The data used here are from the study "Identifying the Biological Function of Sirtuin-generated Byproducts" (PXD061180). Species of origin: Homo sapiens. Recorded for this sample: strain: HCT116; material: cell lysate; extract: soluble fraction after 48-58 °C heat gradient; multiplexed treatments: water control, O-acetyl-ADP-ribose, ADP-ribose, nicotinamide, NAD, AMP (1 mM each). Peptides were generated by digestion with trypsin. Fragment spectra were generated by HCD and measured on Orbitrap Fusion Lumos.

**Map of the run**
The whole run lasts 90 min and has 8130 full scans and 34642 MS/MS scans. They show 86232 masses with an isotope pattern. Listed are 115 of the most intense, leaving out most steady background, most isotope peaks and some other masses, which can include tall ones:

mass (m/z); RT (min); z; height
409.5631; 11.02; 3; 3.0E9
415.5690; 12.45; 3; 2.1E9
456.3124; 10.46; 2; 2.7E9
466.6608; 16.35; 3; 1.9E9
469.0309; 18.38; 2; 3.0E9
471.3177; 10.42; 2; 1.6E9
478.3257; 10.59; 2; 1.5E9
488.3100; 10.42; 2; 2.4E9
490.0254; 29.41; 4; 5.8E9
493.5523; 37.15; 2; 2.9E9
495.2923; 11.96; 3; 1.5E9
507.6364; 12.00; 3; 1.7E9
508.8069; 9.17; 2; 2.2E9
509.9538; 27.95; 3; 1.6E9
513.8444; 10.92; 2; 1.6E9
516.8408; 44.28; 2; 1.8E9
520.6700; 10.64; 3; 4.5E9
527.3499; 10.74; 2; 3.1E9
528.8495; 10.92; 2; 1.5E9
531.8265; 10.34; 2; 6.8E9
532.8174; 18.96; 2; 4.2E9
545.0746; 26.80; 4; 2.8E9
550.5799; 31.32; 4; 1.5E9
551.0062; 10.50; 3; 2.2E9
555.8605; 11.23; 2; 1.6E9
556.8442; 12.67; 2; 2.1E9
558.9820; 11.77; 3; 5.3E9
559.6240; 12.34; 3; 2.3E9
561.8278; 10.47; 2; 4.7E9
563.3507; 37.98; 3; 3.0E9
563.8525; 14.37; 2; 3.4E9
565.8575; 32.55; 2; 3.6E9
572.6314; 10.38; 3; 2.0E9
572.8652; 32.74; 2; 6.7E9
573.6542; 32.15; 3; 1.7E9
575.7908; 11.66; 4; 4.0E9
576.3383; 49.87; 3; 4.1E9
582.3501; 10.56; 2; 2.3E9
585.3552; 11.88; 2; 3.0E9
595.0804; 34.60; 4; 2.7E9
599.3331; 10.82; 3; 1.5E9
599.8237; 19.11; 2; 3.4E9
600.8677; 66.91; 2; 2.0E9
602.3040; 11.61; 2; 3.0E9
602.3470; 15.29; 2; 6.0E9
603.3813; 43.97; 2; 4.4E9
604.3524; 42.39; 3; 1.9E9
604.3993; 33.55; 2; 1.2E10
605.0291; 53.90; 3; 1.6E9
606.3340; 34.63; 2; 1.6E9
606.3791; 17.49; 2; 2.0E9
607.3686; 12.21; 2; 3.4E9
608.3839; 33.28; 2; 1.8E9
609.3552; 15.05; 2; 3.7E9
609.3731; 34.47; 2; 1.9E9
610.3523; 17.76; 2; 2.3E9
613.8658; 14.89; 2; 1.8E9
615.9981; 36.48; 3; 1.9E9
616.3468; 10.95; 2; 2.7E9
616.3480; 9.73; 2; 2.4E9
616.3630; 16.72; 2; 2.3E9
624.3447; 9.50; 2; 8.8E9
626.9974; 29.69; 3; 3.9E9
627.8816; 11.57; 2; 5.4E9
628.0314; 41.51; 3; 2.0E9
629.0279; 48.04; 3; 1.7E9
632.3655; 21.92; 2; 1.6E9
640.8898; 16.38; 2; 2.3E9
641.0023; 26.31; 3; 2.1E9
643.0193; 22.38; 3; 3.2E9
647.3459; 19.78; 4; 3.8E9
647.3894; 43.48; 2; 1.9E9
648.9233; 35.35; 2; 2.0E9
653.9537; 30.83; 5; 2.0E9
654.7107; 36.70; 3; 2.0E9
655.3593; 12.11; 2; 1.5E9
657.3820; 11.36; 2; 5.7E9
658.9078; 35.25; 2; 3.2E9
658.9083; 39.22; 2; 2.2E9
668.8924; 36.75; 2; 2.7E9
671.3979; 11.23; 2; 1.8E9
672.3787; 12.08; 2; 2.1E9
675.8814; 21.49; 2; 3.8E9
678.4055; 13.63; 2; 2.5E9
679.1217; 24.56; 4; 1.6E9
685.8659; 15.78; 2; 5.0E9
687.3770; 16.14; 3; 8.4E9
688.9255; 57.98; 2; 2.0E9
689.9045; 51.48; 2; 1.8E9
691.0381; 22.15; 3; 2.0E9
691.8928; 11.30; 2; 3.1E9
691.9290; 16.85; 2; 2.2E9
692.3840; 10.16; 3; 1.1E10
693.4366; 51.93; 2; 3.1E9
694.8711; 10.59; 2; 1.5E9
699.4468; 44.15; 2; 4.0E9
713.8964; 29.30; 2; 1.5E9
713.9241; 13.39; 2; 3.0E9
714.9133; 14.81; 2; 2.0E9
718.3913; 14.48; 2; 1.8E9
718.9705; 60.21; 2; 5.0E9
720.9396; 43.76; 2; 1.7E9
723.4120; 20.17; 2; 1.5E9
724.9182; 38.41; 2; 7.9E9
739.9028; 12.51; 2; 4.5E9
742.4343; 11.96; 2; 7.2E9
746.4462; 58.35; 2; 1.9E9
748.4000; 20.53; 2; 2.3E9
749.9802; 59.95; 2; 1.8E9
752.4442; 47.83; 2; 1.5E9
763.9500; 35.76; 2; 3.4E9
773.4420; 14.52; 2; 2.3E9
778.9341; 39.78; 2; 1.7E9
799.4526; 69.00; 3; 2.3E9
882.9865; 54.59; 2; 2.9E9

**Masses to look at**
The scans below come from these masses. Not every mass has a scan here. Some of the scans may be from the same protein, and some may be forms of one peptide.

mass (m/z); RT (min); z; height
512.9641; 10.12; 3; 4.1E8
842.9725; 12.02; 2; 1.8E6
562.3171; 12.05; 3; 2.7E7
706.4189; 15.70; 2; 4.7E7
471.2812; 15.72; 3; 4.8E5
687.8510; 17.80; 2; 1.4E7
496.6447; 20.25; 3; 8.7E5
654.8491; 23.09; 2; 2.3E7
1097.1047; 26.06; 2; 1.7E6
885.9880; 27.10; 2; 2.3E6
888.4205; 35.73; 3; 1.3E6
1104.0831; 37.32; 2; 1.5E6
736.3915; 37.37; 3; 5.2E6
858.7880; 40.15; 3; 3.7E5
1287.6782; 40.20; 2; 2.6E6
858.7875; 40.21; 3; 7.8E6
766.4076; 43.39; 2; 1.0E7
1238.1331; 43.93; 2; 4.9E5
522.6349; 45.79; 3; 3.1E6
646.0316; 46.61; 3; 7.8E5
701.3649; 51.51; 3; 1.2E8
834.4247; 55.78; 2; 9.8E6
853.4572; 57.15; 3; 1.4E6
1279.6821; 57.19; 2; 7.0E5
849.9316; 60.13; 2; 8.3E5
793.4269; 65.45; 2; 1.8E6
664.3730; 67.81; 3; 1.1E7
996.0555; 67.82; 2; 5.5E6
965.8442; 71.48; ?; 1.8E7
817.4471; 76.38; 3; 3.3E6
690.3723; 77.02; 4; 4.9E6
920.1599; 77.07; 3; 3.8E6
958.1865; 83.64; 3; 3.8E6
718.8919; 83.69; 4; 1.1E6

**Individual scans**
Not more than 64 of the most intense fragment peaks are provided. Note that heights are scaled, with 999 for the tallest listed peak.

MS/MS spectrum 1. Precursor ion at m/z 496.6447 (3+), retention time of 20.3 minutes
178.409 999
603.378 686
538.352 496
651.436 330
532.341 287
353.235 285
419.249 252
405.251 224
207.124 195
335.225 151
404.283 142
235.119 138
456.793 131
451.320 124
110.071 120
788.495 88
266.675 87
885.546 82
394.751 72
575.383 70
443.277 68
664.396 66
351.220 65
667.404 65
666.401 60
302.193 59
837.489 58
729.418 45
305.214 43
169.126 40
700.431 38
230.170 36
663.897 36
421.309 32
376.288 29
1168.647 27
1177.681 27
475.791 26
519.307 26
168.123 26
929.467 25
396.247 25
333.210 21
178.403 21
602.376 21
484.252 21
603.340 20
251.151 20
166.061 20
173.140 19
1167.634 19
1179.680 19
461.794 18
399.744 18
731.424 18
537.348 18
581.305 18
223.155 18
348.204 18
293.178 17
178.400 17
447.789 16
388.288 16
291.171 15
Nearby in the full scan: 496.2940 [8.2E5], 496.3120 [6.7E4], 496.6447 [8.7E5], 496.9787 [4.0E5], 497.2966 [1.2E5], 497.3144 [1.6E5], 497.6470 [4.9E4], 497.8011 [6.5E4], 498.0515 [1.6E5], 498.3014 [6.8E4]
Candidate sequences:
  [TMTpro]-VQAPHLSK[TMTpro] - 99%
Source protein: Rho GTPase-activating protein 18 (ARHGAP18, Q8N392)
Explained peaks: b3 603.378, y2 538.352, y3 651.436, b2 532.341, b5^2 419.249, internal-PH-28 207.124, b1 404.283, internal-PH 235.119, y1 451.320, immonium H 110.071, y4 788.495, y5 885.546, y4^2 394.751, a3 575.383, y5^2 443.277, b5 837.489, cleaved tag 305.214, b4 700.431, a1 376.288, b6^2 475.791, b7^2 519.307, internal-HL 251.151, internal-HL-28 223.155, internal-PHL 348.204

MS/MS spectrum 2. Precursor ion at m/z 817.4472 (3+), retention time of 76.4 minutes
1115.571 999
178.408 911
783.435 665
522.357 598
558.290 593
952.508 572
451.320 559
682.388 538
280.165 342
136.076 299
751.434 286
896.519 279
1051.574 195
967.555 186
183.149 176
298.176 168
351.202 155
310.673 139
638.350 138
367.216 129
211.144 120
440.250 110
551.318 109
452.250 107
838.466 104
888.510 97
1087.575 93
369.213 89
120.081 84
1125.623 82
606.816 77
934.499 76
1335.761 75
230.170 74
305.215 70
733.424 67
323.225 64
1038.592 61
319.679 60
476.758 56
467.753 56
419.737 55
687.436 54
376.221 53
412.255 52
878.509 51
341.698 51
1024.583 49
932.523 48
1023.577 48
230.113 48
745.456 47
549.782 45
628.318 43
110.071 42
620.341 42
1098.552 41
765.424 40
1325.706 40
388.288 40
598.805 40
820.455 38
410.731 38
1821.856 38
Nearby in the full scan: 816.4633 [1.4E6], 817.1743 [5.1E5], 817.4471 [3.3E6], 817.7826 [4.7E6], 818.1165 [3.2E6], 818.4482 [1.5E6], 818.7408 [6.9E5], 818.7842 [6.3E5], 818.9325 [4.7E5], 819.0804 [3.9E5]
Candidate sequences:
  [TMTpro]-M[Oxidation]VSISNYPLSAALTC[Carbamidomethyl]AK[TMTpro] - 99%
Source protein: Ribosomal RNA small subunit methyltransferase NEP1 (EMG1, Q92979)
Explained peaks: b7 1115.571, y4 783.435, y2 522.357, b6 952.508, y1 451.320, y3 682.388, internal-PLS-18 280.165, immonium Y 136.076, b4 751.434, y5 896.519, b7-64 1051.574, y6 967.555, internal-PL-28 183.149, internal-PLS 298.176, b3 638.350, internal-PL 211.144, y5-17^2 440.250, b2 551.318, b1 452.250, b5 838.466, b6-64 888.510, a7 1087.575, internal-PLSA 369.213, y8 1125.623, b6-18 934.499, y10 1335.761, cleaved tag 305.215, b4-18 733.424, y7 1038.592, b4-64 687.436, y5-18 878.509, y3^2 341.698, internal-SAA 230.113, b3-18 620.341, b7-17 1098.552, y4-18 765.424, b9 1325.706, b5-18 820.455

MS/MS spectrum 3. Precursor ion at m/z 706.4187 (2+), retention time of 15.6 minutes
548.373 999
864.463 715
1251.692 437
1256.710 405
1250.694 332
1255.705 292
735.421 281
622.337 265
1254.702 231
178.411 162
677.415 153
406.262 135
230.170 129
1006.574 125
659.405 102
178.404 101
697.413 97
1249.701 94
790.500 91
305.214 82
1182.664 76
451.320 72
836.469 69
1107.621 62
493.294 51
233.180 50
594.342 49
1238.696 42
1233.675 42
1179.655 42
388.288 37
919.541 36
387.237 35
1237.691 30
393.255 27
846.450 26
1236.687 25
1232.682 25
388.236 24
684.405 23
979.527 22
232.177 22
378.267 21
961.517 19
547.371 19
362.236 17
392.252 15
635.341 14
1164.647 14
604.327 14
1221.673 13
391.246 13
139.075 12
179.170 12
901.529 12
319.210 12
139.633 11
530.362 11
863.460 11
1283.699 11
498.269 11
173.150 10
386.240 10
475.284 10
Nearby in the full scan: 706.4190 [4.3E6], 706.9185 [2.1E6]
Candidate sequences:
  [TMTpro]-TSEIEPK[TMTpro] - 99%
Source protein: TP53-binding protein 1 (TP53BP1, Q12888)
Explained peaks: y2 548.373, b5 864.463, b4 735.421, b3 622.337, y3 677.415, b1 406.262, y6 1006.574, y3-18 659.405, parent-18^2 697.413, y4 790.500, cleaved tag 305.214, y1 451.320, a5 836.469, b2 493.294, a3 594.342, y5 919.541, y4-17^2 387.237, b5-18 846.450, a1 378.267, b6 961.517, b3-18 604.327, y5-18 901.529, y2-18 530.362, b2-18 475.284

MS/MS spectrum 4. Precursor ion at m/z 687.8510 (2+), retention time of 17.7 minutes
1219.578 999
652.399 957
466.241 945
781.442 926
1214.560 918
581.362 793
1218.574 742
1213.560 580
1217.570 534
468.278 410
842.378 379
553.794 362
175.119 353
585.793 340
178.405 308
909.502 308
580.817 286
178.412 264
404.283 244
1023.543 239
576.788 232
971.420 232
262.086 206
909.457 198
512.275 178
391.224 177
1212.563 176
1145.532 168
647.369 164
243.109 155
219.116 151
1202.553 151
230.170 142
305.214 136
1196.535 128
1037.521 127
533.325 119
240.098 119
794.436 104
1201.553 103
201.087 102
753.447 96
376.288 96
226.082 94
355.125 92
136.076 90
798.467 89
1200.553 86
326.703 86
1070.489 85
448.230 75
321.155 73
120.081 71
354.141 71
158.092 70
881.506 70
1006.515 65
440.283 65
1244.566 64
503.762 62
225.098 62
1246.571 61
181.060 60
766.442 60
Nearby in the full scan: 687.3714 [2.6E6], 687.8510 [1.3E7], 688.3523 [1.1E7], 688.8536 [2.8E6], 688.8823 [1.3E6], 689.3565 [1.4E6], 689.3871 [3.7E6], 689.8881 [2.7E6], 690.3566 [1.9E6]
Candidate sequences:
  [TMTpro]-VEGGFDQYR - 99%
Source protein: ATP-binding cassette sub-family F member 3 (ABCF3, Q9NUQ8)
Explained peaks: y3 466.241, y7 842.378, y1 175.119, b1 404.283, y8 971.420, b6 909.457, b4 647.369, cleaved tag 305.214, b7 1037.521, b2 533.325, b5 794.436, a1 376.288, immonium Y 136.076, y3-18 448.230, y2-17 321.155, immonium F 120.081, y1-17 158.092, a5 766.442

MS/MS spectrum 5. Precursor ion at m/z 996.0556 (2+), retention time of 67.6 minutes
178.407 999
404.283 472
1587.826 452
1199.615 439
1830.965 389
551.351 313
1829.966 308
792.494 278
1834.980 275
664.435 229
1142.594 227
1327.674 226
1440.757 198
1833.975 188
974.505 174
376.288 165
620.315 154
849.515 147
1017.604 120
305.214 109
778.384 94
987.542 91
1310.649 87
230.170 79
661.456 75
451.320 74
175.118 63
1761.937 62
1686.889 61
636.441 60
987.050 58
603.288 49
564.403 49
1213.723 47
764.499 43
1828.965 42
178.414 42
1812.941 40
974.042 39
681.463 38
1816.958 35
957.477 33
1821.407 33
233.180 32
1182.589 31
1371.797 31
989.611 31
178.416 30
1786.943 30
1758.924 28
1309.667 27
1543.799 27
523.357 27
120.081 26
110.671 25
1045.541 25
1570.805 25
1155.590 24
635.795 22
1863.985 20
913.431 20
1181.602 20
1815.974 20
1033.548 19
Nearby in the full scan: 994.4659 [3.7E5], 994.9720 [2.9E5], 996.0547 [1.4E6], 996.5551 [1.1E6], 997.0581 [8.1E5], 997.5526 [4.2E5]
Candidate sequences:
  [TMTpro]-VFLQGPAPVGTPSFNR - 99%
Source protein: Ankyrin repeat and KH domain-containing protein 1 (ANKHD1, Q8IWZ3)
Explained peaks: b1 404.283, y15 1587.826, y12 1199.615, b2 551.351, b4 792.494, b3 664.435, y11 1142.594, y13 1327.674, y14 1440.757, y9 974.505, a1 376.288, y5 620.315, b5 849.515, b7 1017.604, cleaved tag 305.214, y7 778.384, parent-17^2 987.542, y13-17 1310.649, y1 175.118, a3 636.441, parent-18^2 987.050, y5-17 603.288, b9 1213.723, a4 764.499, y9-17 957.477, y12-17 1182.589, b11 1371.797, a7 989.611, y13-18 1309.667, a2 523.357, immonium F 120.081, y10 1045.541, y15-17 1570.805, y12-18 1181.602

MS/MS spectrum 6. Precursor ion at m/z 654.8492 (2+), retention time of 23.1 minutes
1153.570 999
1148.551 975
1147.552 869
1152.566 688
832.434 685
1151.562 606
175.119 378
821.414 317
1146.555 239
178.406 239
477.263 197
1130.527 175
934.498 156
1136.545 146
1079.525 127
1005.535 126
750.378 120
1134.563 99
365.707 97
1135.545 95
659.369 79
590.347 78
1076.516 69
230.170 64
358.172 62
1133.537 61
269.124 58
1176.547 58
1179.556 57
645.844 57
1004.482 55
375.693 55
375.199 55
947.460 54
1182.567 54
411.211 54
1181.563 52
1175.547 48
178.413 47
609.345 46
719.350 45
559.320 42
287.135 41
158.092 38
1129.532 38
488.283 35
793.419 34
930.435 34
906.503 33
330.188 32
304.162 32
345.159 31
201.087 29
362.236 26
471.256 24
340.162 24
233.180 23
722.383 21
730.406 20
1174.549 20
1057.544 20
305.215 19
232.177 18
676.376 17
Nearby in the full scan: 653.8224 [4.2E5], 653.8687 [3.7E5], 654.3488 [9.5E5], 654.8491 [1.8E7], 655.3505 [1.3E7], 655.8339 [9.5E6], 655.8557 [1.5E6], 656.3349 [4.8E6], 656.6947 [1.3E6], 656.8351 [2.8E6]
Candidate sequences:
  [TMTpro]-GDLC[Carbamidomethyl]ALAER - 99%
Source protein: Biogenesis of lysosome-related organelles complex 1 subunit 3 (BLOC1S3, Q6QNY0)
Explained peaks: y7 832.434, y1 175.119, b5 821.414, b2 477.263, b6 934.498, b7 1005.535, b4 750.378, b3 590.347, y3-17 358.172, parent-18^2 645.844, y3 375.199, y8 947.460, y6 719.350, y5 559.320, y2-17 287.135, y1-17 158.092, y4 488.283, a5 793.419, y8-17 930.435, a6 906.503, y2 304.162, internal-LC[Carbamidomethyl]A 345.159, b1 362.236, y4-17 471.256, a4 722.383, cleaved tag 305.215

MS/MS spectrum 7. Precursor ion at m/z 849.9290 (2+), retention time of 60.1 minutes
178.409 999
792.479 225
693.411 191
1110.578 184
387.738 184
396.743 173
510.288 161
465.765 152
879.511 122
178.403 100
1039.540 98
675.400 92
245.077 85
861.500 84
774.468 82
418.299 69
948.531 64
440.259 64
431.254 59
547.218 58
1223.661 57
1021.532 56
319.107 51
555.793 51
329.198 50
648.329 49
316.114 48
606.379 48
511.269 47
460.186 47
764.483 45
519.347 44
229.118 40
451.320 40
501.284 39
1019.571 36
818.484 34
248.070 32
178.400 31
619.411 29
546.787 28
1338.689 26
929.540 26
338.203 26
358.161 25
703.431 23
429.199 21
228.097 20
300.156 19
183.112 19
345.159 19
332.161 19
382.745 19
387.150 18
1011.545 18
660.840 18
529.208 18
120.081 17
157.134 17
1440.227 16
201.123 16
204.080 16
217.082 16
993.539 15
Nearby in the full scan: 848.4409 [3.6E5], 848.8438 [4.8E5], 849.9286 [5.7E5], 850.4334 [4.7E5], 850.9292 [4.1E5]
Candidate sequences:
  [TMTpro]-LTSSVSC[Carbamidomethyl]ALDEAAA - 99%
Source protein: Ankyrin repeat and KH domain-containing protein 1 (ANKHD1, Q8IWZ3) (or a close relative)
Explained peaks: b5 792.479, b4 693.411, b8 1110.578, b6 879.511, b7 1039.540, b4-18 675.400, b6-18 861.500, b5-18 774.468, b1 418.299, b9 1223.661, b7-18 1021.532, internal-SC[Carbamidomethyl]A 319.107, internal-DEA 316.114, b3 606.379, internal-C[Carbamidomethyl]ALD 460.186, a5 764.483, b2 519.347, b10 1338.689, internal-LDE 358.161, internal-ALDE 429.199, internal-ALD 300.156, internal-C[Carbamidomethyl]AL 345.159, internal-DEAA 387.150, a7 1011.545

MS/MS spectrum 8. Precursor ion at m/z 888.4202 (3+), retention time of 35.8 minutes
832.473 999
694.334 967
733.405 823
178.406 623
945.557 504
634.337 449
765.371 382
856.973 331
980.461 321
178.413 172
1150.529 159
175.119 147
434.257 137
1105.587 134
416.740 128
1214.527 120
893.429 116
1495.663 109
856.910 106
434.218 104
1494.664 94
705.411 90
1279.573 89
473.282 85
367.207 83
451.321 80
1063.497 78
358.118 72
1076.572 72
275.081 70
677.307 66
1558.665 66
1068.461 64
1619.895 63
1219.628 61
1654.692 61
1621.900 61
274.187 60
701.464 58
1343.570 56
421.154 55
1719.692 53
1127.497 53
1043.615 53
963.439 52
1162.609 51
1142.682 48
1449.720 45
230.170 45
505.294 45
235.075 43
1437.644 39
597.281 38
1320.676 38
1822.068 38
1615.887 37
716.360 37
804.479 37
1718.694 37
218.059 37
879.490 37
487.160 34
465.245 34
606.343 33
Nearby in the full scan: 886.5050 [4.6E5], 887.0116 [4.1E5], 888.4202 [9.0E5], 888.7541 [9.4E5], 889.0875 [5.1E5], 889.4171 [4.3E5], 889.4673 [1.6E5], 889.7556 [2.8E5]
Candidate sequences:
  [TMTpro]-EAEVVLC[Carbamidomethyl]GGTESM[Oxidation]SQAPYC[Carbamidomethyl]VR - 99%
Source protein: 3-ketoacyl-CoA thiolase, mitochondrial (ACAA2, P42765)
Explained peaks: b5 832.473, y5 694.334, b4 733.405, b6 945.557, b3 634.337, y6 765.371, y8 980.461, y10-64 1150.529, y1 175.119, b1 434.257, b7 1105.587, y10 1214.527, y7 893.429, y14-64+i 1495.663, y3 434.218, y14-64 1494.664, a4 705.411, y11-64 1279.573, y9-64 1063.497, internal-C[Carbamidomethyl]GG 275.081, y5-17 677.307, y14 1558.665, b9 1219.628, y15-64 1654.692, y2 274.187, y11 1343.570, internal-PYC[Carbamidomethyl] 421.154, y15+i 1719.692, y9 1127.497, y8-17 963.439, b8 1162.609, b11 1449.720, b2 505.294, internal-SM[Oxidation] 235.075, y13-64 1437.644, y4 597.281, b10 1320.676, a5 804.479, y15 1718.694, internal-C[Carbamidomethyl]G 218.059, a3 606.343

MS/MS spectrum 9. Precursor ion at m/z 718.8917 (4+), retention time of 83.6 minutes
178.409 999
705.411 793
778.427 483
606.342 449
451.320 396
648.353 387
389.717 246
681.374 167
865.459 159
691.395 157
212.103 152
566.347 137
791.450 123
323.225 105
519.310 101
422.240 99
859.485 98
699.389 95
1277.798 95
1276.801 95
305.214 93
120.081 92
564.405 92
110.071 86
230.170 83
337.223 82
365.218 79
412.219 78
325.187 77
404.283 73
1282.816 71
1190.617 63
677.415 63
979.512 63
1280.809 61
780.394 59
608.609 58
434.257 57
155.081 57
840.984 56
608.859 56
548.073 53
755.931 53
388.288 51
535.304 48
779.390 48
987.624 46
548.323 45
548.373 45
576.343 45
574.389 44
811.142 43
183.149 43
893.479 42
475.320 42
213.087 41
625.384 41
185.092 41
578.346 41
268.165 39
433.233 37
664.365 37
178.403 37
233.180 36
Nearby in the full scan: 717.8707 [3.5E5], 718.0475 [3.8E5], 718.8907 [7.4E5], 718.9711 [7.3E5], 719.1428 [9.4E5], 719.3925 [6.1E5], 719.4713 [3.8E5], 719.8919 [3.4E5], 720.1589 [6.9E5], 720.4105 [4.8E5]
Candidate sequences:
  [TMTpro]-ETAVPGPLGIEDISPNLSPDDK[TMTpro] - 90%
Source protein: TP53-binding protein 1 (TP53BP1, Q12888)
Explained peaks: b4 705.411, y4 778.427, b3 606.342, y1 451.320, y4^2 389.717, y3 681.374, y5 865.459, internal-PN 212.103, y2 566.347, internal-PGPLG 422.240, b6 859.485, cleaved tag 305.214, internal-PGPL 365.218, internal-ISPN 412.219, internal-PNL 325.187, a4 677.415, b1 434.257, internal-PG 155.081, b2 535.304, internal-PD 213.087, internal-SP 185.092, a3 578.346, internal-AVP 268.165, y5^2 433.233

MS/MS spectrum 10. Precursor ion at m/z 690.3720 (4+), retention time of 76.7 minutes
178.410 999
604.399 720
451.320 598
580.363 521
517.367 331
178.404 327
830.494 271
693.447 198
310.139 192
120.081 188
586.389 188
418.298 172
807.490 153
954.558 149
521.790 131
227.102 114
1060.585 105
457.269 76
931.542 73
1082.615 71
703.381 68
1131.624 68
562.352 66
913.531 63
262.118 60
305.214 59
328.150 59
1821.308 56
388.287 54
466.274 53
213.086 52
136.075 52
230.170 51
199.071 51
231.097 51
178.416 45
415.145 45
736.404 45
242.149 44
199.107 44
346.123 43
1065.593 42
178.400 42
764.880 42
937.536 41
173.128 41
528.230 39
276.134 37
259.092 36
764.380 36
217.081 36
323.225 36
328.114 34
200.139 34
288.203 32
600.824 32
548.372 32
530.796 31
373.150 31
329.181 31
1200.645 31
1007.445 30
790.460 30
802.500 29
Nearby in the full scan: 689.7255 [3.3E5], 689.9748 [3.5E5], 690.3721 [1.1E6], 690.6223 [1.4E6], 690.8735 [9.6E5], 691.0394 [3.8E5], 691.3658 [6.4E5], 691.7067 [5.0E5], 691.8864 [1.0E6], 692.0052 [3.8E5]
Candidate sequences:
  [TMTpro]-LVSPETEASEESLQFNLEK[TMTpro] - 99%
Source protein: TP53-binding protein 1 (TP53BP1, Q12888)
Explained peaks: b3 604.399, y1 451.320, y2 580.363, b2 517.367, b5 830.494, y3 693.447, internal-PET-18 310.139, immonium F 120.081, b3-18 586.389, b1 418.298, y4 807.490, y5 954.558, internal-PE 227.102, b7 1060.585, b6 931.542, y6 1082.615, b8 1131.624, y2-18 562.352, b6-18 913.531, internal-FN 262.118, cleaved tag 305.214, internal-PET 328.150, internal-ET-18 213.086, internal-SE-18 199.071, internal-ET 231.097, internal-LQ 242.149, internal-PE-28 199.107, internal-SEE 346.123, y6-17 1065.593, y5-17 937.536, internal-PETEA 528.230, internal-QF 276.134, internal-EE 259.092, internal-SE 217.081, internal-SEE-18 328.114, internal-SLQ 329.181, b9-18 1200.645, y4-17 790.460, a5 802.500

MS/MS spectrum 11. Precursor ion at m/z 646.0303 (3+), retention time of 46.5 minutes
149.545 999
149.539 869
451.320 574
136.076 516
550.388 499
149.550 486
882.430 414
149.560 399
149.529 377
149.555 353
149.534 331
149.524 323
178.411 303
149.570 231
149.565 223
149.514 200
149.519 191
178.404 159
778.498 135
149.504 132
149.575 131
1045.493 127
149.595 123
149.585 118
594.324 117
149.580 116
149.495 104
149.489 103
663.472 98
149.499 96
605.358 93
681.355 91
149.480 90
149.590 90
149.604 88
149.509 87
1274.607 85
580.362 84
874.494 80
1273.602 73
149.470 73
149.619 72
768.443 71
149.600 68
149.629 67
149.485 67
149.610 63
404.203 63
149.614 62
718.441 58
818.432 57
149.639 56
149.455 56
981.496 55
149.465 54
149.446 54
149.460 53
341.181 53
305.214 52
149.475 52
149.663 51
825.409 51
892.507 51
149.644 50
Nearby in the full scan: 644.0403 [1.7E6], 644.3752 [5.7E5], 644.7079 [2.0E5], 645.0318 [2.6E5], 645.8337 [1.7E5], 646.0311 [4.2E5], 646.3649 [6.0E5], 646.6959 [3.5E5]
Candidate sequences:
  [TMTpro]-M[Oxidation]AASSGGYLDIVK[TMTpro] - 99%
Source protein: Ankyrin repeat and KH domain-containing protein 1 (ANKHD1, Q8IWZ3)
Explained peaks: y1 451.320, immonium Y 136.076, y2 550.388, b7 882.430, y4 778.498, b8 1045.493, b3 594.324, y3 663.472, b4 681.355, b10+i 1274.607, b10 1273.602, b7-64 818.432, b8-64 981.496, cleaved tag 305.214, b6 825.409

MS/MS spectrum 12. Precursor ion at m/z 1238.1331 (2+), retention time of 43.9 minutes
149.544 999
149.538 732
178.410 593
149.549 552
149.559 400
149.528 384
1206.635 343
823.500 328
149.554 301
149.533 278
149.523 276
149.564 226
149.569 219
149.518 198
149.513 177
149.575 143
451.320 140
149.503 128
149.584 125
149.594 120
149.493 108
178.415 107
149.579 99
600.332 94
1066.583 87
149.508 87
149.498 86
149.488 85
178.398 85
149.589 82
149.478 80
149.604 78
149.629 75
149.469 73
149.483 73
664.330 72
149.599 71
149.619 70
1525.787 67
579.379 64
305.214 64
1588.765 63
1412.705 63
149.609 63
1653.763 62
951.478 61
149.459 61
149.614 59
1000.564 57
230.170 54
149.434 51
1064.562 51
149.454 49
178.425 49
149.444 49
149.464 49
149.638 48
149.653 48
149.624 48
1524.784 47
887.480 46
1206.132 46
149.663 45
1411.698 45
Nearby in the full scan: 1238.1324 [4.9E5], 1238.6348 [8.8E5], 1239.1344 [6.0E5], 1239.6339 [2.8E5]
Candidate sequences:
  [TMTpro]-PM[Oxidation]DTSVLSEEGGEPFQK[TMTpro] - 85%
  none of these - 15%
Source protein: TP53-binding protein 1 (TP53BP1, Q12888)
Explained peaks: y4 823.500, y1 451.320, b3-64 600.332, y7 1066.583, b3 664.330, y11+i 1525.787, y2 579.379, cleaved tag 305.214, b13-64 1588.765, y10+i 1412.705, b6 951.478, b7-64 1000.564, b7 1064.562, y11 1524.784, b6-64 887.480, parent-64^2 1206.132, y10 1411.698

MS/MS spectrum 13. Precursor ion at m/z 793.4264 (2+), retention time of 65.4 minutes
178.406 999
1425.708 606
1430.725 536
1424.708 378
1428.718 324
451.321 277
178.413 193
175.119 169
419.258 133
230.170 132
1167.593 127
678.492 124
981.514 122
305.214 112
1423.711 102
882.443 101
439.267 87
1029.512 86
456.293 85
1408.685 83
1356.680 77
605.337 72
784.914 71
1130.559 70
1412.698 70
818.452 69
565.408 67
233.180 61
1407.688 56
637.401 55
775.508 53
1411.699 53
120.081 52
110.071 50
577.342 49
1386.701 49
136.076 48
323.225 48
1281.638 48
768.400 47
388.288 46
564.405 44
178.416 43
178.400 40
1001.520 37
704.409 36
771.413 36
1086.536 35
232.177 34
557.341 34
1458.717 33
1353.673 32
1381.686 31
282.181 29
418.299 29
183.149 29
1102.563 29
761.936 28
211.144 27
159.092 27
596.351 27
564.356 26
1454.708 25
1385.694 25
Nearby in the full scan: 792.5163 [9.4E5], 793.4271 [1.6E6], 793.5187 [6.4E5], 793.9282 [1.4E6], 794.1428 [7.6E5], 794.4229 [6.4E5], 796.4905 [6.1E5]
Candidate sequences:
  [TMTpro]-NWYNFTPLAR - 99%
Source protein: General transcription factor IIF subunit 1 (GTF2F1, P35269)
Explained peaks: y1 175.119, b1 419.258, y9 1167.593, y8 981.514, cleaved tag 305.214, b4 882.443, y4-17 439.267, b5 1029.512, y4 456.293, b2 605.337, parent-17^2 784.914, b6 1130.559, y7 818.452, immonium F 120.081, a2 577.342, immonium Y 136.076, b3 768.400, a5 1001.520, y6 704.409, y5 557.341, internal-PLA 282.181, a6 1102.563, immonium W 159.092

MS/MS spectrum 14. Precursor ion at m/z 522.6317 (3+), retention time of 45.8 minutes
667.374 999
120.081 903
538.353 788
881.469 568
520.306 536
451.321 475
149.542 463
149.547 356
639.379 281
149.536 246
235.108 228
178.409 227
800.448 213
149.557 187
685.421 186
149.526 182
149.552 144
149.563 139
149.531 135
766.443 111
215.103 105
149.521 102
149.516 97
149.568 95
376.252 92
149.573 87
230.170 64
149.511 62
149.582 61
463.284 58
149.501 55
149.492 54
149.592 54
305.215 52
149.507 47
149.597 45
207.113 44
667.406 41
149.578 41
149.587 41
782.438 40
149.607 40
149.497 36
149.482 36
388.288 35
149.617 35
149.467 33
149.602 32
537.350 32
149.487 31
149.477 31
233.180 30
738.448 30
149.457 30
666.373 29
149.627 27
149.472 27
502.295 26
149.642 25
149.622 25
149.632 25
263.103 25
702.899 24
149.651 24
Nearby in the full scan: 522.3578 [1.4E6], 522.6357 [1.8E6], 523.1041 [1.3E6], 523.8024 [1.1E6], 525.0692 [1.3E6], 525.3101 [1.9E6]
Candidate sequences:
  [TMTpro]-ASGFVDFSK[TMTpro] - 99%
Source protein: Ankyrin repeat and KH domain-containing protein 1 (ANKHD1, Q8IWZ3)
Explained peaks: b4 667.374, immonium F 120.081, y2 538.353, b6 881.469, b3 520.306, y1 451.321, a4 639.379, internal-FS 235.108, y4 800.448, y3 685.421, b5 766.443, internal-VD 215.103, b1 376.252, b2 463.284, cleaved tag 305.215, internal-FS-28 207.113, y3-18 667.406, y4-18 782.438, a5 738.448, b3-18 502.295, internal-DF 263.103

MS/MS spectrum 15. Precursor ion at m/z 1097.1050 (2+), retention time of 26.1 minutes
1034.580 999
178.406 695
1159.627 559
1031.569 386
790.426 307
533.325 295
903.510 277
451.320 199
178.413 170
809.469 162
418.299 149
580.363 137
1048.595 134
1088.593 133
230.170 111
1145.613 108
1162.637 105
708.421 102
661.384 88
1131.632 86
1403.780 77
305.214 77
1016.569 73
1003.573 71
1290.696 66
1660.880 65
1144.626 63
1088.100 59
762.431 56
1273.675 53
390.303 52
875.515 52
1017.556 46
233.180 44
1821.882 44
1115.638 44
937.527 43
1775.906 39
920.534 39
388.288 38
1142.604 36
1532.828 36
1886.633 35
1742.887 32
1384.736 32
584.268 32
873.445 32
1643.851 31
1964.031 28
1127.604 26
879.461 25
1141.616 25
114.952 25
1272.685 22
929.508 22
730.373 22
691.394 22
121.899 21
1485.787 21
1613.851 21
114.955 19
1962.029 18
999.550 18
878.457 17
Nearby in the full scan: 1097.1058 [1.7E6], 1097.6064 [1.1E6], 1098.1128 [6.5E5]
Candidate sequences:
  [TMTpro]-LDQELQQPQTQEK[TMTpro] - 99%
Source protein: TP53-binding protein 1 (TP53BP1, Q12888)
Explained peaks: y6 1034.580, b7 1159.627, b6 1031.569, b4 790.426, b2 533.325, b5 903.510, y1 451.320, y4 809.469, b1 418.299, y2 580.363, parent-17^2 1088.593, y7-17 1145.613, y7 1162.637, y3 708.421, b3 661.384, a7 1131.632, y9 1403.780, cleaved tag 305.214, y6-18 1016.569, a6 1003.573, y8 1290.696, y11 1660.880, y7-18 1144.626, parent-18^2 1088.100, a4 762.431, y8-17 1273.675, a1 390.303, a5 875.515, y6-17 1017.556, y5 937.527, y12 1775.906, b7-17 1142.604, y10 1532.828, b12 1742.887, b9 1384.736, internal-PQTQE 584.268, y11-17 1643.851, b7-18 1141.616, y8-18 1272.685, y3-17 691.394, b10 1485.787, b11 1613.851

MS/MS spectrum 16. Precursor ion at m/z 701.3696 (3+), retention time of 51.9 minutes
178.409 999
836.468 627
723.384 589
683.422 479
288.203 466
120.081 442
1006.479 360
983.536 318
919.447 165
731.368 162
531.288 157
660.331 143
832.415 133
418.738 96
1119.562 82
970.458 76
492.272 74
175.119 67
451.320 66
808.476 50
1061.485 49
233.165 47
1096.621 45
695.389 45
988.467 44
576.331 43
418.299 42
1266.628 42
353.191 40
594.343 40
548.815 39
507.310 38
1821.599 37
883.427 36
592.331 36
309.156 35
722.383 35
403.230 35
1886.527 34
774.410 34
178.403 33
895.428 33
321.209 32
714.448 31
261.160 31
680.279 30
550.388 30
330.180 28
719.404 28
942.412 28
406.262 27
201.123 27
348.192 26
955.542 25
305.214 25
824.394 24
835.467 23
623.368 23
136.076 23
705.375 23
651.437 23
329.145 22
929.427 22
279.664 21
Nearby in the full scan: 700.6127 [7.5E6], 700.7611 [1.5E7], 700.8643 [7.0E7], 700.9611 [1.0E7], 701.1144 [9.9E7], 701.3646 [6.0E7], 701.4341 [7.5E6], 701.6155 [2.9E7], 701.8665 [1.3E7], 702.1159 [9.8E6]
Candidate sequences:
  [TMTpro]-TTSEIFLSSTAEGADLR - 99%
Source protein: Ankyrin repeat and KH domain-containing protein 1 (ANKHD1, Q8IWZ3)
Explained peaks: b5 836.468, b4 723.384, y2 288.203, immonium F 120.081, y10 1006.479, b6 983.536, y9 919.447, y7 731.368, y5 531.288, y6 660.331, y8 832.415, y11 1119.562, y1 175.119, a5 808.476, internal-IF-28 233.165, b7 1096.621, a4 695.389, y10-18 988.467, b3-18 576.331, y12 1266.628, b3 594.343, b2 507.310, y3 403.230, internal-IF 261.160, internal-FLS-18 330.180, b1 406.262, internal-LS 201.123, internal-FLS 348.192, a6 955.542, cleaved tag 305.214, b4-18 705.375, internal-AEGA 329.145

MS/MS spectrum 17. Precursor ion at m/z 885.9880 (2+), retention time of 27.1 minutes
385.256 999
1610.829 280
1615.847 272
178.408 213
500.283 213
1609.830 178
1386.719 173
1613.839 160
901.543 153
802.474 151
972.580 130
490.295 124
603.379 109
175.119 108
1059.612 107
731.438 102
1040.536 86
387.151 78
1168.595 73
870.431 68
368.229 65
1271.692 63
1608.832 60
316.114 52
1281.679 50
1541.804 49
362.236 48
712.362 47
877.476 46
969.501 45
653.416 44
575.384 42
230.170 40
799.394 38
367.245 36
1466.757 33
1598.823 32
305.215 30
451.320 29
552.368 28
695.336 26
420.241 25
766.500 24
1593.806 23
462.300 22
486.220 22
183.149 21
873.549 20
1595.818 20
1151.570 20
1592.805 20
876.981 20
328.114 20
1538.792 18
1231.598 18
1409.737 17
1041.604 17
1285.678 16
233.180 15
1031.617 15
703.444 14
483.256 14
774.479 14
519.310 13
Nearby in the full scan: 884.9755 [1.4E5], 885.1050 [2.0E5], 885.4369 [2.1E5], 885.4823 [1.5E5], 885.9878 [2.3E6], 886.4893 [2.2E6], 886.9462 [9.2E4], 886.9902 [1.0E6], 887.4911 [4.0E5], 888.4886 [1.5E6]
Candidate sequences:
  [TMTpro]-GQIQAVASPDDPIR - 99%
Source protein: T-complex protein 11-like protein 1 (TCP11L1, Q9NUJ3)
Explained peaks: y3 385.256, y4 500.283, b11 1386.719, b6 901.543, b5 802.474, b7 972.580, b2 490.295, b3 603.379, y1 175.119, b8 1059.612, b4 731.438, y10 1040.536, y11 1168.595, y8 870.431, y3-17 368.229, b10 1271.692, y12 1281.679, b1 362.236, y6 712.362, parent-17^2 877.476, y9 969.501, a3 575.384, y7 799.394, y3-18 367.245, b12-17 1466.757, cleaved tag 305.215, y6-17 695.336, a2 462.300, a6 873.549, y11-17 1151.570, parent-18^2 876.981, internal-PDD 328.114, y13 1409.737, b8-18 1041.604, a8 1031.617, a4 703.444, y4-17 483.256, a5 774.479

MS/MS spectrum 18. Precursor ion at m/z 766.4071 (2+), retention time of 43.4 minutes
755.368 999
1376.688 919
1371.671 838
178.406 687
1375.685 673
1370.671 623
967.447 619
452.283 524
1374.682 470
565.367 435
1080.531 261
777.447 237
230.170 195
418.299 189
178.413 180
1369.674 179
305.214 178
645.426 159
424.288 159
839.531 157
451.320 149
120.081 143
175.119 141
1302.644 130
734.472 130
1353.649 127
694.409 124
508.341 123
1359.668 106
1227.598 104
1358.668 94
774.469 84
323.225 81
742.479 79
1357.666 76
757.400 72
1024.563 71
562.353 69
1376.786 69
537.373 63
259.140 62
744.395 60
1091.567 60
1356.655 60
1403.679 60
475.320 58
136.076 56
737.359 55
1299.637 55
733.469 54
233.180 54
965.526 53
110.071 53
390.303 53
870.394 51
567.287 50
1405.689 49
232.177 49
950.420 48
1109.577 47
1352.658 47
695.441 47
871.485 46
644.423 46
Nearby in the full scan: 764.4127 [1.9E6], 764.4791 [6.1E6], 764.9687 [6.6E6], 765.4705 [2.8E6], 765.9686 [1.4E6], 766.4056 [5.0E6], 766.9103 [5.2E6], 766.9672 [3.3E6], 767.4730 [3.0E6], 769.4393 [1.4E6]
Candidate sequences:
  [TMTpro]-FLPDSTGSFTR - 99%
Source protein: Nuclear factor NF-kappa-B p105 subunit (NFKB1, P19838)
Explained peaks: y7 755.368, y9 967.447, b1 452.283, b2 565.367, y10 1080.531, b4 777.447, cleaved tag 305.214, a1 424.288, immonium F 120.081, y1 175.119, parent-18^2 757.400, a2 537.373, y2-17 259.140, b8-18 1091.567, y7-18 737.359, b6 965.526, y8 870.394, y5 567.287, y9-17 950.420, b8 1109.577

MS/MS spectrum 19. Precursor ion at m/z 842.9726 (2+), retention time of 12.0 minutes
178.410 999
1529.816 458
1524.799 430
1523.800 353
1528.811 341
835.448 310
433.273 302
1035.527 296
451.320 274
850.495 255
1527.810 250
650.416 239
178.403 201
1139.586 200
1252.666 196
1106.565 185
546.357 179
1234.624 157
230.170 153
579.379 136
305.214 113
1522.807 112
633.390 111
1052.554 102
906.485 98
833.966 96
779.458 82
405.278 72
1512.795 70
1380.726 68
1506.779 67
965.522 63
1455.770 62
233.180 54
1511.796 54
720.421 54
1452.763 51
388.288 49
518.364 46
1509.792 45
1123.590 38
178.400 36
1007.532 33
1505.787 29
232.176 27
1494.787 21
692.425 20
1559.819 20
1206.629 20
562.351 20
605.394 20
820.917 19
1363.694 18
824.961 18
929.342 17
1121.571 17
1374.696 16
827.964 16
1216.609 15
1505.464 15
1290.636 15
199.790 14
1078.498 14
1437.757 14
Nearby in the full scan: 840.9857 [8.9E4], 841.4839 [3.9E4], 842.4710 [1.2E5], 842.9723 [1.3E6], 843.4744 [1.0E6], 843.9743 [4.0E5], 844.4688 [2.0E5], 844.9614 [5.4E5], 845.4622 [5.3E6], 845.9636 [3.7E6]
Candidate sequences:
  [TMTpro]-QLSSDAEAQK[TMTpro] - 99%
Source protein: TP53-binding protein 1 (TP53BP1, Q12888)
Explained peaks: b5 835.448, b1 433.273, b7 1035.527, y1 451.320, y5 850.495, y3 650.416, y8 1139.586, y9 1252.666, b8 1106.565, b2 546.357, b9 1234.624, y2 579.379, cleaved tag 305.214, b3 633.390, y7 1052.554, b6 906.485, parent-18^2 833.966, y4 779.458, a1 405.278, y6 965.522, b4 720.421, a2 518.364, a7 1007.532, a4 692.425, a9 1206.629, y2-17 562.351, a3 605.394, y8-18 1121.571, b9-18 1216.609

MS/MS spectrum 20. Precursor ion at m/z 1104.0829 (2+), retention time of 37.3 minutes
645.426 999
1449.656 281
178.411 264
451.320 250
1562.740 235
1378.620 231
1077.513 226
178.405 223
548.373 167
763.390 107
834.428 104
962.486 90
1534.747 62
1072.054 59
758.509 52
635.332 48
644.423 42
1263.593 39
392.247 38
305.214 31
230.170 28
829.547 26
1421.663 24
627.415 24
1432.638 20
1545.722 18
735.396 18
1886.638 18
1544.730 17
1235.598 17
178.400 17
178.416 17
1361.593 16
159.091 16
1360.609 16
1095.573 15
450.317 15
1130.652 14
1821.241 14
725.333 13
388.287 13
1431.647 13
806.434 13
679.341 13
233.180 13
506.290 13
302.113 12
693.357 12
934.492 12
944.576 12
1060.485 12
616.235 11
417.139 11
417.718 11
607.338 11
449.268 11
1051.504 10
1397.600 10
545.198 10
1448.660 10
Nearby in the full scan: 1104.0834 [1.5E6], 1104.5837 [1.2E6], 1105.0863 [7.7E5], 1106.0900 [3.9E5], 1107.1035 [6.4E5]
Candidate sequences:
  [TMTpro]-SGGEQAQDWDALPPK[TMTpro] - 99%
Source protein: Ribosomal RNA small subunit methyltransferase NEP1 (EMG1, Q92979)
Explained peaks: y3 645.426, b11 1449.656, y1 451.320, b12 1562.740, b10 1378.620, b8 1077.513, y2 548.373, b5 763.390, b6 834.428, b7 962.486, a12 1534.747, y4 758.509, b4 635.332, b9 1263.593, b1 392.247, cleaved tag 305.214, y5 829.547, a11 1421.663, y3-18 627.415, b11-17 1432.638, b12-17 1545.722, a5 735.396, b12-18 1544.730, a9 1235.598, b10-17 1361.593, immonium W 159.091, b10-18 1360.609, parent-17^2 1095.573, y7 1130.652, b11-18 1431.647, a6 806.434, b3 506.290, internal-DW 302.113, a7 934.492, y6 944.576, b8-17 1060.485, internal-DWD 417.139, a4 607.338, b2 449.268, internal-QDWD 545.198

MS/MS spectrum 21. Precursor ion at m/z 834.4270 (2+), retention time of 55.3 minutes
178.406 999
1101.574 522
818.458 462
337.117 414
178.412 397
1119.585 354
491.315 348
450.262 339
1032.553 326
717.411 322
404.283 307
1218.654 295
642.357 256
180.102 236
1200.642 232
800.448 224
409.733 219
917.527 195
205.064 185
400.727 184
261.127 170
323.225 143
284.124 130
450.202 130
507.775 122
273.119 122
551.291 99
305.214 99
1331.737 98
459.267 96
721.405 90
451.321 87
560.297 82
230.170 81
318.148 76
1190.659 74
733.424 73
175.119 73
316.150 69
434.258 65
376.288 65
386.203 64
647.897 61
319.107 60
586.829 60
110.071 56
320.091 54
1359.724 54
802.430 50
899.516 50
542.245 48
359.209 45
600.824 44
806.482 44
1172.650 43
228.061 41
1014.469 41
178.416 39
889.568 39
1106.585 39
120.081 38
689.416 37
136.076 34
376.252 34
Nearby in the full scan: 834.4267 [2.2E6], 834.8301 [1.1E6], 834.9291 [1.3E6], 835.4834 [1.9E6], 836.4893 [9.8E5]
Candidate sequences:
  [TMTpro]-VSPETVDSVIM[Oxidation]GN - 99%
Source protein: 3-ketoacyl-CoA thiolase, mitochondrial (ACAA2, P42765)
Explained peaks: b8-18 1101.574, b5 818.458, y3 337.117, b8 1119.585, b2 491.315, b7 1032.553, b4 717.411, b1 404.283, b9 1218.654, b9-18 1200.642, b5-18 800.448, b6 917.527, internal-M[Oxidation]G 205.064, internal-IM[Oxidation] 261.127, y4 450.202, y3-64 273.119, cleaved tag 305.214, b10 1331.737, internal-IM[Oxidation]G 318.148, a9 1190.659, internal-TVD 316.150, a1 376.288, y4-64 386.203, y3-18 319.107, y3-17 320.091, parent-64^2 802.430, b6-18 899.516, internal-PETVD 542.245, a4 689.416

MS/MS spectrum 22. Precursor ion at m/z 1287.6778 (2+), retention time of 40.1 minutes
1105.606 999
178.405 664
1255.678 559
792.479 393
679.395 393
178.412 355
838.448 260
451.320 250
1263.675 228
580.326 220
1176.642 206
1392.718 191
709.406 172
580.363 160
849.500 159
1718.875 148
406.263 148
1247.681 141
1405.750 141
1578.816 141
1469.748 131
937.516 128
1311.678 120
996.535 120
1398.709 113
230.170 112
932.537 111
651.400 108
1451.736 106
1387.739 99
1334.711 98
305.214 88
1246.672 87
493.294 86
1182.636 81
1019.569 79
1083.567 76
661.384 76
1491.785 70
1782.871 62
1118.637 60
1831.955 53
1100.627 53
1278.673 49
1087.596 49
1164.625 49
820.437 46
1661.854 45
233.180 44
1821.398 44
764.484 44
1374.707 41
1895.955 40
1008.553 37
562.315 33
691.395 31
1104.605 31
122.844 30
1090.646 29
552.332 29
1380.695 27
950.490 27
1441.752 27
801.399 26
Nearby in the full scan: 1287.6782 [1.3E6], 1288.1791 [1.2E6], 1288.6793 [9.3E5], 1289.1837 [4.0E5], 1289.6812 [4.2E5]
Candidate sequences:
  [TMTpro]-TSSVLGM[Oxidation]SVESAPAVEEEK[TMTpro] - 99%
Source protein: TP53-binding protein 1 (TP53BP1, Q12888)
Explained peaks: y7 1105.606, parent-64^2 1255.678, b5 792.479, b4 679.395, y4 838.448, y1 451.320, y9 1263.675, b3 580.326, y8 1176.642, y10 1392.718, y3 709.406, y2 580.363, b6 849.500, y14-64 1718.875, b1 406.263, b10-64 1247.681, b12-64 1405.750, y12 1578.816, b12 1469.748, y5 937.516, b10 1311.678, b7 996.535, b11 1398.709, b7-64 932.537, a4 651.400, b12-18 1451.736, b11-64 1334.711, cleaved tag 305.214, b2 493.294, b9 1182.636, b8-64 1019.569, b8 1083.567, b4-18 661.384, y11 1491.785, y14 1782.871, b9-64 1118.637, y15-64 1831.955, parent-18^2 1278.673, y7-18 1087.596, b9-18 1164.625, y4-18 820.437, y13-64 1661.854, a5 764.484, y10-18 1374.707, y15 1895.955, y6 1008.553, b3-18 562.315, y3-18 691.395, a3 552.332, b11-18 1380.695, a12 1441.752

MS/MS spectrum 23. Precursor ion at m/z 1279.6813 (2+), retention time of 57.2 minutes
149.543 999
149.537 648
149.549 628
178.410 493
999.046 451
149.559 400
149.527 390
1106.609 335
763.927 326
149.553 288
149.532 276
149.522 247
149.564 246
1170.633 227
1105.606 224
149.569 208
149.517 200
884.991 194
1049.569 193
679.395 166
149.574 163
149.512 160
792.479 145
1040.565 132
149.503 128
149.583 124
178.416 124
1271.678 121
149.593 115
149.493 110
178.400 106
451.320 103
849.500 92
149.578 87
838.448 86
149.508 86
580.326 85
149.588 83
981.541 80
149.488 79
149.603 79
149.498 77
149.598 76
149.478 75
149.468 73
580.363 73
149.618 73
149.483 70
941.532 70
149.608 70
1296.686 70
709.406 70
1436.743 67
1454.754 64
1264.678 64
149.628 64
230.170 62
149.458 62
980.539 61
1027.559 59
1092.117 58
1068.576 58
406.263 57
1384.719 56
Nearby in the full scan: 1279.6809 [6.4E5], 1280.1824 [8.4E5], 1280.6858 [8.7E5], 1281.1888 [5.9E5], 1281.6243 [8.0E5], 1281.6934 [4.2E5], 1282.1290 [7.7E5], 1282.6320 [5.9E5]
Compared with scan 22, the neutral mass is about 15.99 Da lighter. Recurring here: scan 22's b4, b5, b6, y1, y2, y3, y4 and y7. Moved by the same mass: that scan's b7 to 980.539.
Candidate sequences:
  [TMTpro]-TSSVLGMSVESAPAVEEEK[TMTpro] - 90%
Source protein: TP53-binding protein 1 (TP53BP1, Q12888)
Explained peaks: y7 1105.606, b8-18 1049.569, b4 679.395, b5 792.479, y1 451.320, b6 849.500, y4 838.448, b3 580.326, y2 580.363, y3 709.406, b7 980.539, b1 406.263

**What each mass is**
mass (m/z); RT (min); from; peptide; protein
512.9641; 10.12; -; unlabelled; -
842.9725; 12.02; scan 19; [TMTpro]-QLSSDAEAQK[TMTpro]; TP53BP1
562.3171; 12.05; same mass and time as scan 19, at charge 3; [TMTpro]-QLSSDAEAQK[TMTpro]; TP53BP1
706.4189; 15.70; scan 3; [TMTpro]-TSEIEPK[TMTpro]; TP53BP1
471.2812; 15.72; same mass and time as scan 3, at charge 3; [TMTpro]-TSEIEPK[TMTpro]; TP53BP1
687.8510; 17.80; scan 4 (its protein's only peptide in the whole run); [TMTpro]-VEGGFDQYR; ABCF3 (rests on one peptide)
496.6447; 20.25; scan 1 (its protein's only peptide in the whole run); [TMTpro]-VQAPHLSK[TMTpro]; ARHGAP18 (rests on one peptide)
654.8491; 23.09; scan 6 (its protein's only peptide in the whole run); [TMTpro]-GDLC[Carbamidomethyl]ALAER; BLOC1S3 (rests on one peptide)
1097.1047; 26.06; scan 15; [TMTpro]-LDQELQQPQTQEK[TMTpro]; TP53BP1
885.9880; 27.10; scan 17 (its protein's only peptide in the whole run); [TMTpro]-GQIQAVASPDDPIR; TCP11L1 (rests on one peptide)
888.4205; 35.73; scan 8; [TMTpro]-EAEVVLC[Carbamidomethyl]GGTESM[Oxidation]SQAPYC[Carbamidomethyl]VR; ACAA2
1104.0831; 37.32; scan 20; [TMTpro]-SGGEQAQDWDALPPK[TMTpro]; EMG1
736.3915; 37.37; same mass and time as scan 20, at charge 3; [TMTpro]-SGGEQAQDWDALPPK[TMTpro]; EMG1
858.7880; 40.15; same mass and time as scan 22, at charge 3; [TMTpro]-TSSVLGM[Oxidation]SVESAPAVEEEK[TMTpro]; TP53BP1
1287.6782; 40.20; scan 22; [TMTpro]-TSSVLGM[Oxidation]SVESAPAVEEEK[TMTpro]; TP53BP1
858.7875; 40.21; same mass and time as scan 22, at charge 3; [TMTpro]-TSSVLGM[Oxidation]SVESAPAVEEEK[TMTpro]; TP53BP1
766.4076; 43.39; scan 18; [TMTpro]-FLPDSTGSFTR; NFKB1
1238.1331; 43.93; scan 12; [TMTpro]-PM[Oxidation]DTSVLSEEGGEPFQK[TMTpro]; TP53BP1
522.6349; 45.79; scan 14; [TMTpro]-ASGFVDFSK[TMTpro]; ANKHD1
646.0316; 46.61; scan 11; [TMTpro]-M[Oxidation]AASSGGYLDIVK[TMTpro]; ANKHD1
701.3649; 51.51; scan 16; [TMTpro]-TTSEIFLSSTAEGADLR; ANKHD1
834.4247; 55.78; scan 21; [TMTpro]-VSPETVDSVIM[Oxidation]GN; ACAA2
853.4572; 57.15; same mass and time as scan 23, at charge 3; [TMTpro]-TSSVLGMSVESAPAVEEEK[TMTpro]; TP53BP1
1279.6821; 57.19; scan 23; [TMTpro]-TSSVLGMSVESAPAVEEEK[TMTpro]; TP53BP1
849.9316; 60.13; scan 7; [TMTpro]-LTSSVSC[Carbamidomethyl]ALDEAAA; ANKHD1 (or a close relative)
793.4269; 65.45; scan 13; [TMTpro]-NWYNFTPLAR; GTF2F1
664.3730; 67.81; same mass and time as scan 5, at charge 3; [TMTpro]-VFLQGPAPVGTPSFNR; ANKHD1
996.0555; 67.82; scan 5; [TMTpro]-VFLQGPAPVGTPSFNR; ANKHD1
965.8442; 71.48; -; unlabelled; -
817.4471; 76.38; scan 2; [TMTpro]-M[Oxidation]VSISNYPLSAALTC[Carbamidomethyl]AK[TMTpro]; EMG1
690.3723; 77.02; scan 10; [TMTpro]-LVSPETEASEESLQFNLEK[TMTpro]; TP53BP1
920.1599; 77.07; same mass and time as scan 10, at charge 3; [TMTpro]-LVSPETEASEESLQFNLEK[TMTpro]; TP53BP1
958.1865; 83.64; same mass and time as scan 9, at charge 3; [TMTpro]-ETAVPGPLGIEDISPNLSPDDK[TMTpro]; TP53BP1
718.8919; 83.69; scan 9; [TMTpro]-ETAVPGPLGIEDISPNLSPDDK[TMTpro]; TP53BP1

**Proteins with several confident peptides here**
- Scans 2 and 20: 2 peptides of Ribosomal RNA small subunit methyltransferase NEP1 (EMG1, Q92979). These scans cover residues 14-28 and 216-232 of its 244 residues.
- Scans 3, 9, 10, 12, 15, 19, 22 and 23: 7 peptides of TP53-binding protein 1 (TP53BP1, Q12888). These scans cover residues 117-135, 391-407, 492-498, 846-858, 874-883, 991-1009 and 1413-1434 of its 1972 residues.
- Scans 5, 7, 11, 14 and 16: 5 peptides of Ankyrin repeat and KH domain-containing protein 1 (ANKHD1, Q8IWZ3). These scans cover residues 120-136, 175-188, 277-289, 2313-2328 and 2460-2468 of its 2542 residues. 1 of the peptides could also come from a close relative.
- Scans 8 and 21: 2 peptides of 3-ketoacyl-CoA thiolase, mitochondrial (ACAA2, P42765). These scans cover residues 46-58 and 110-130 of its 397 residues.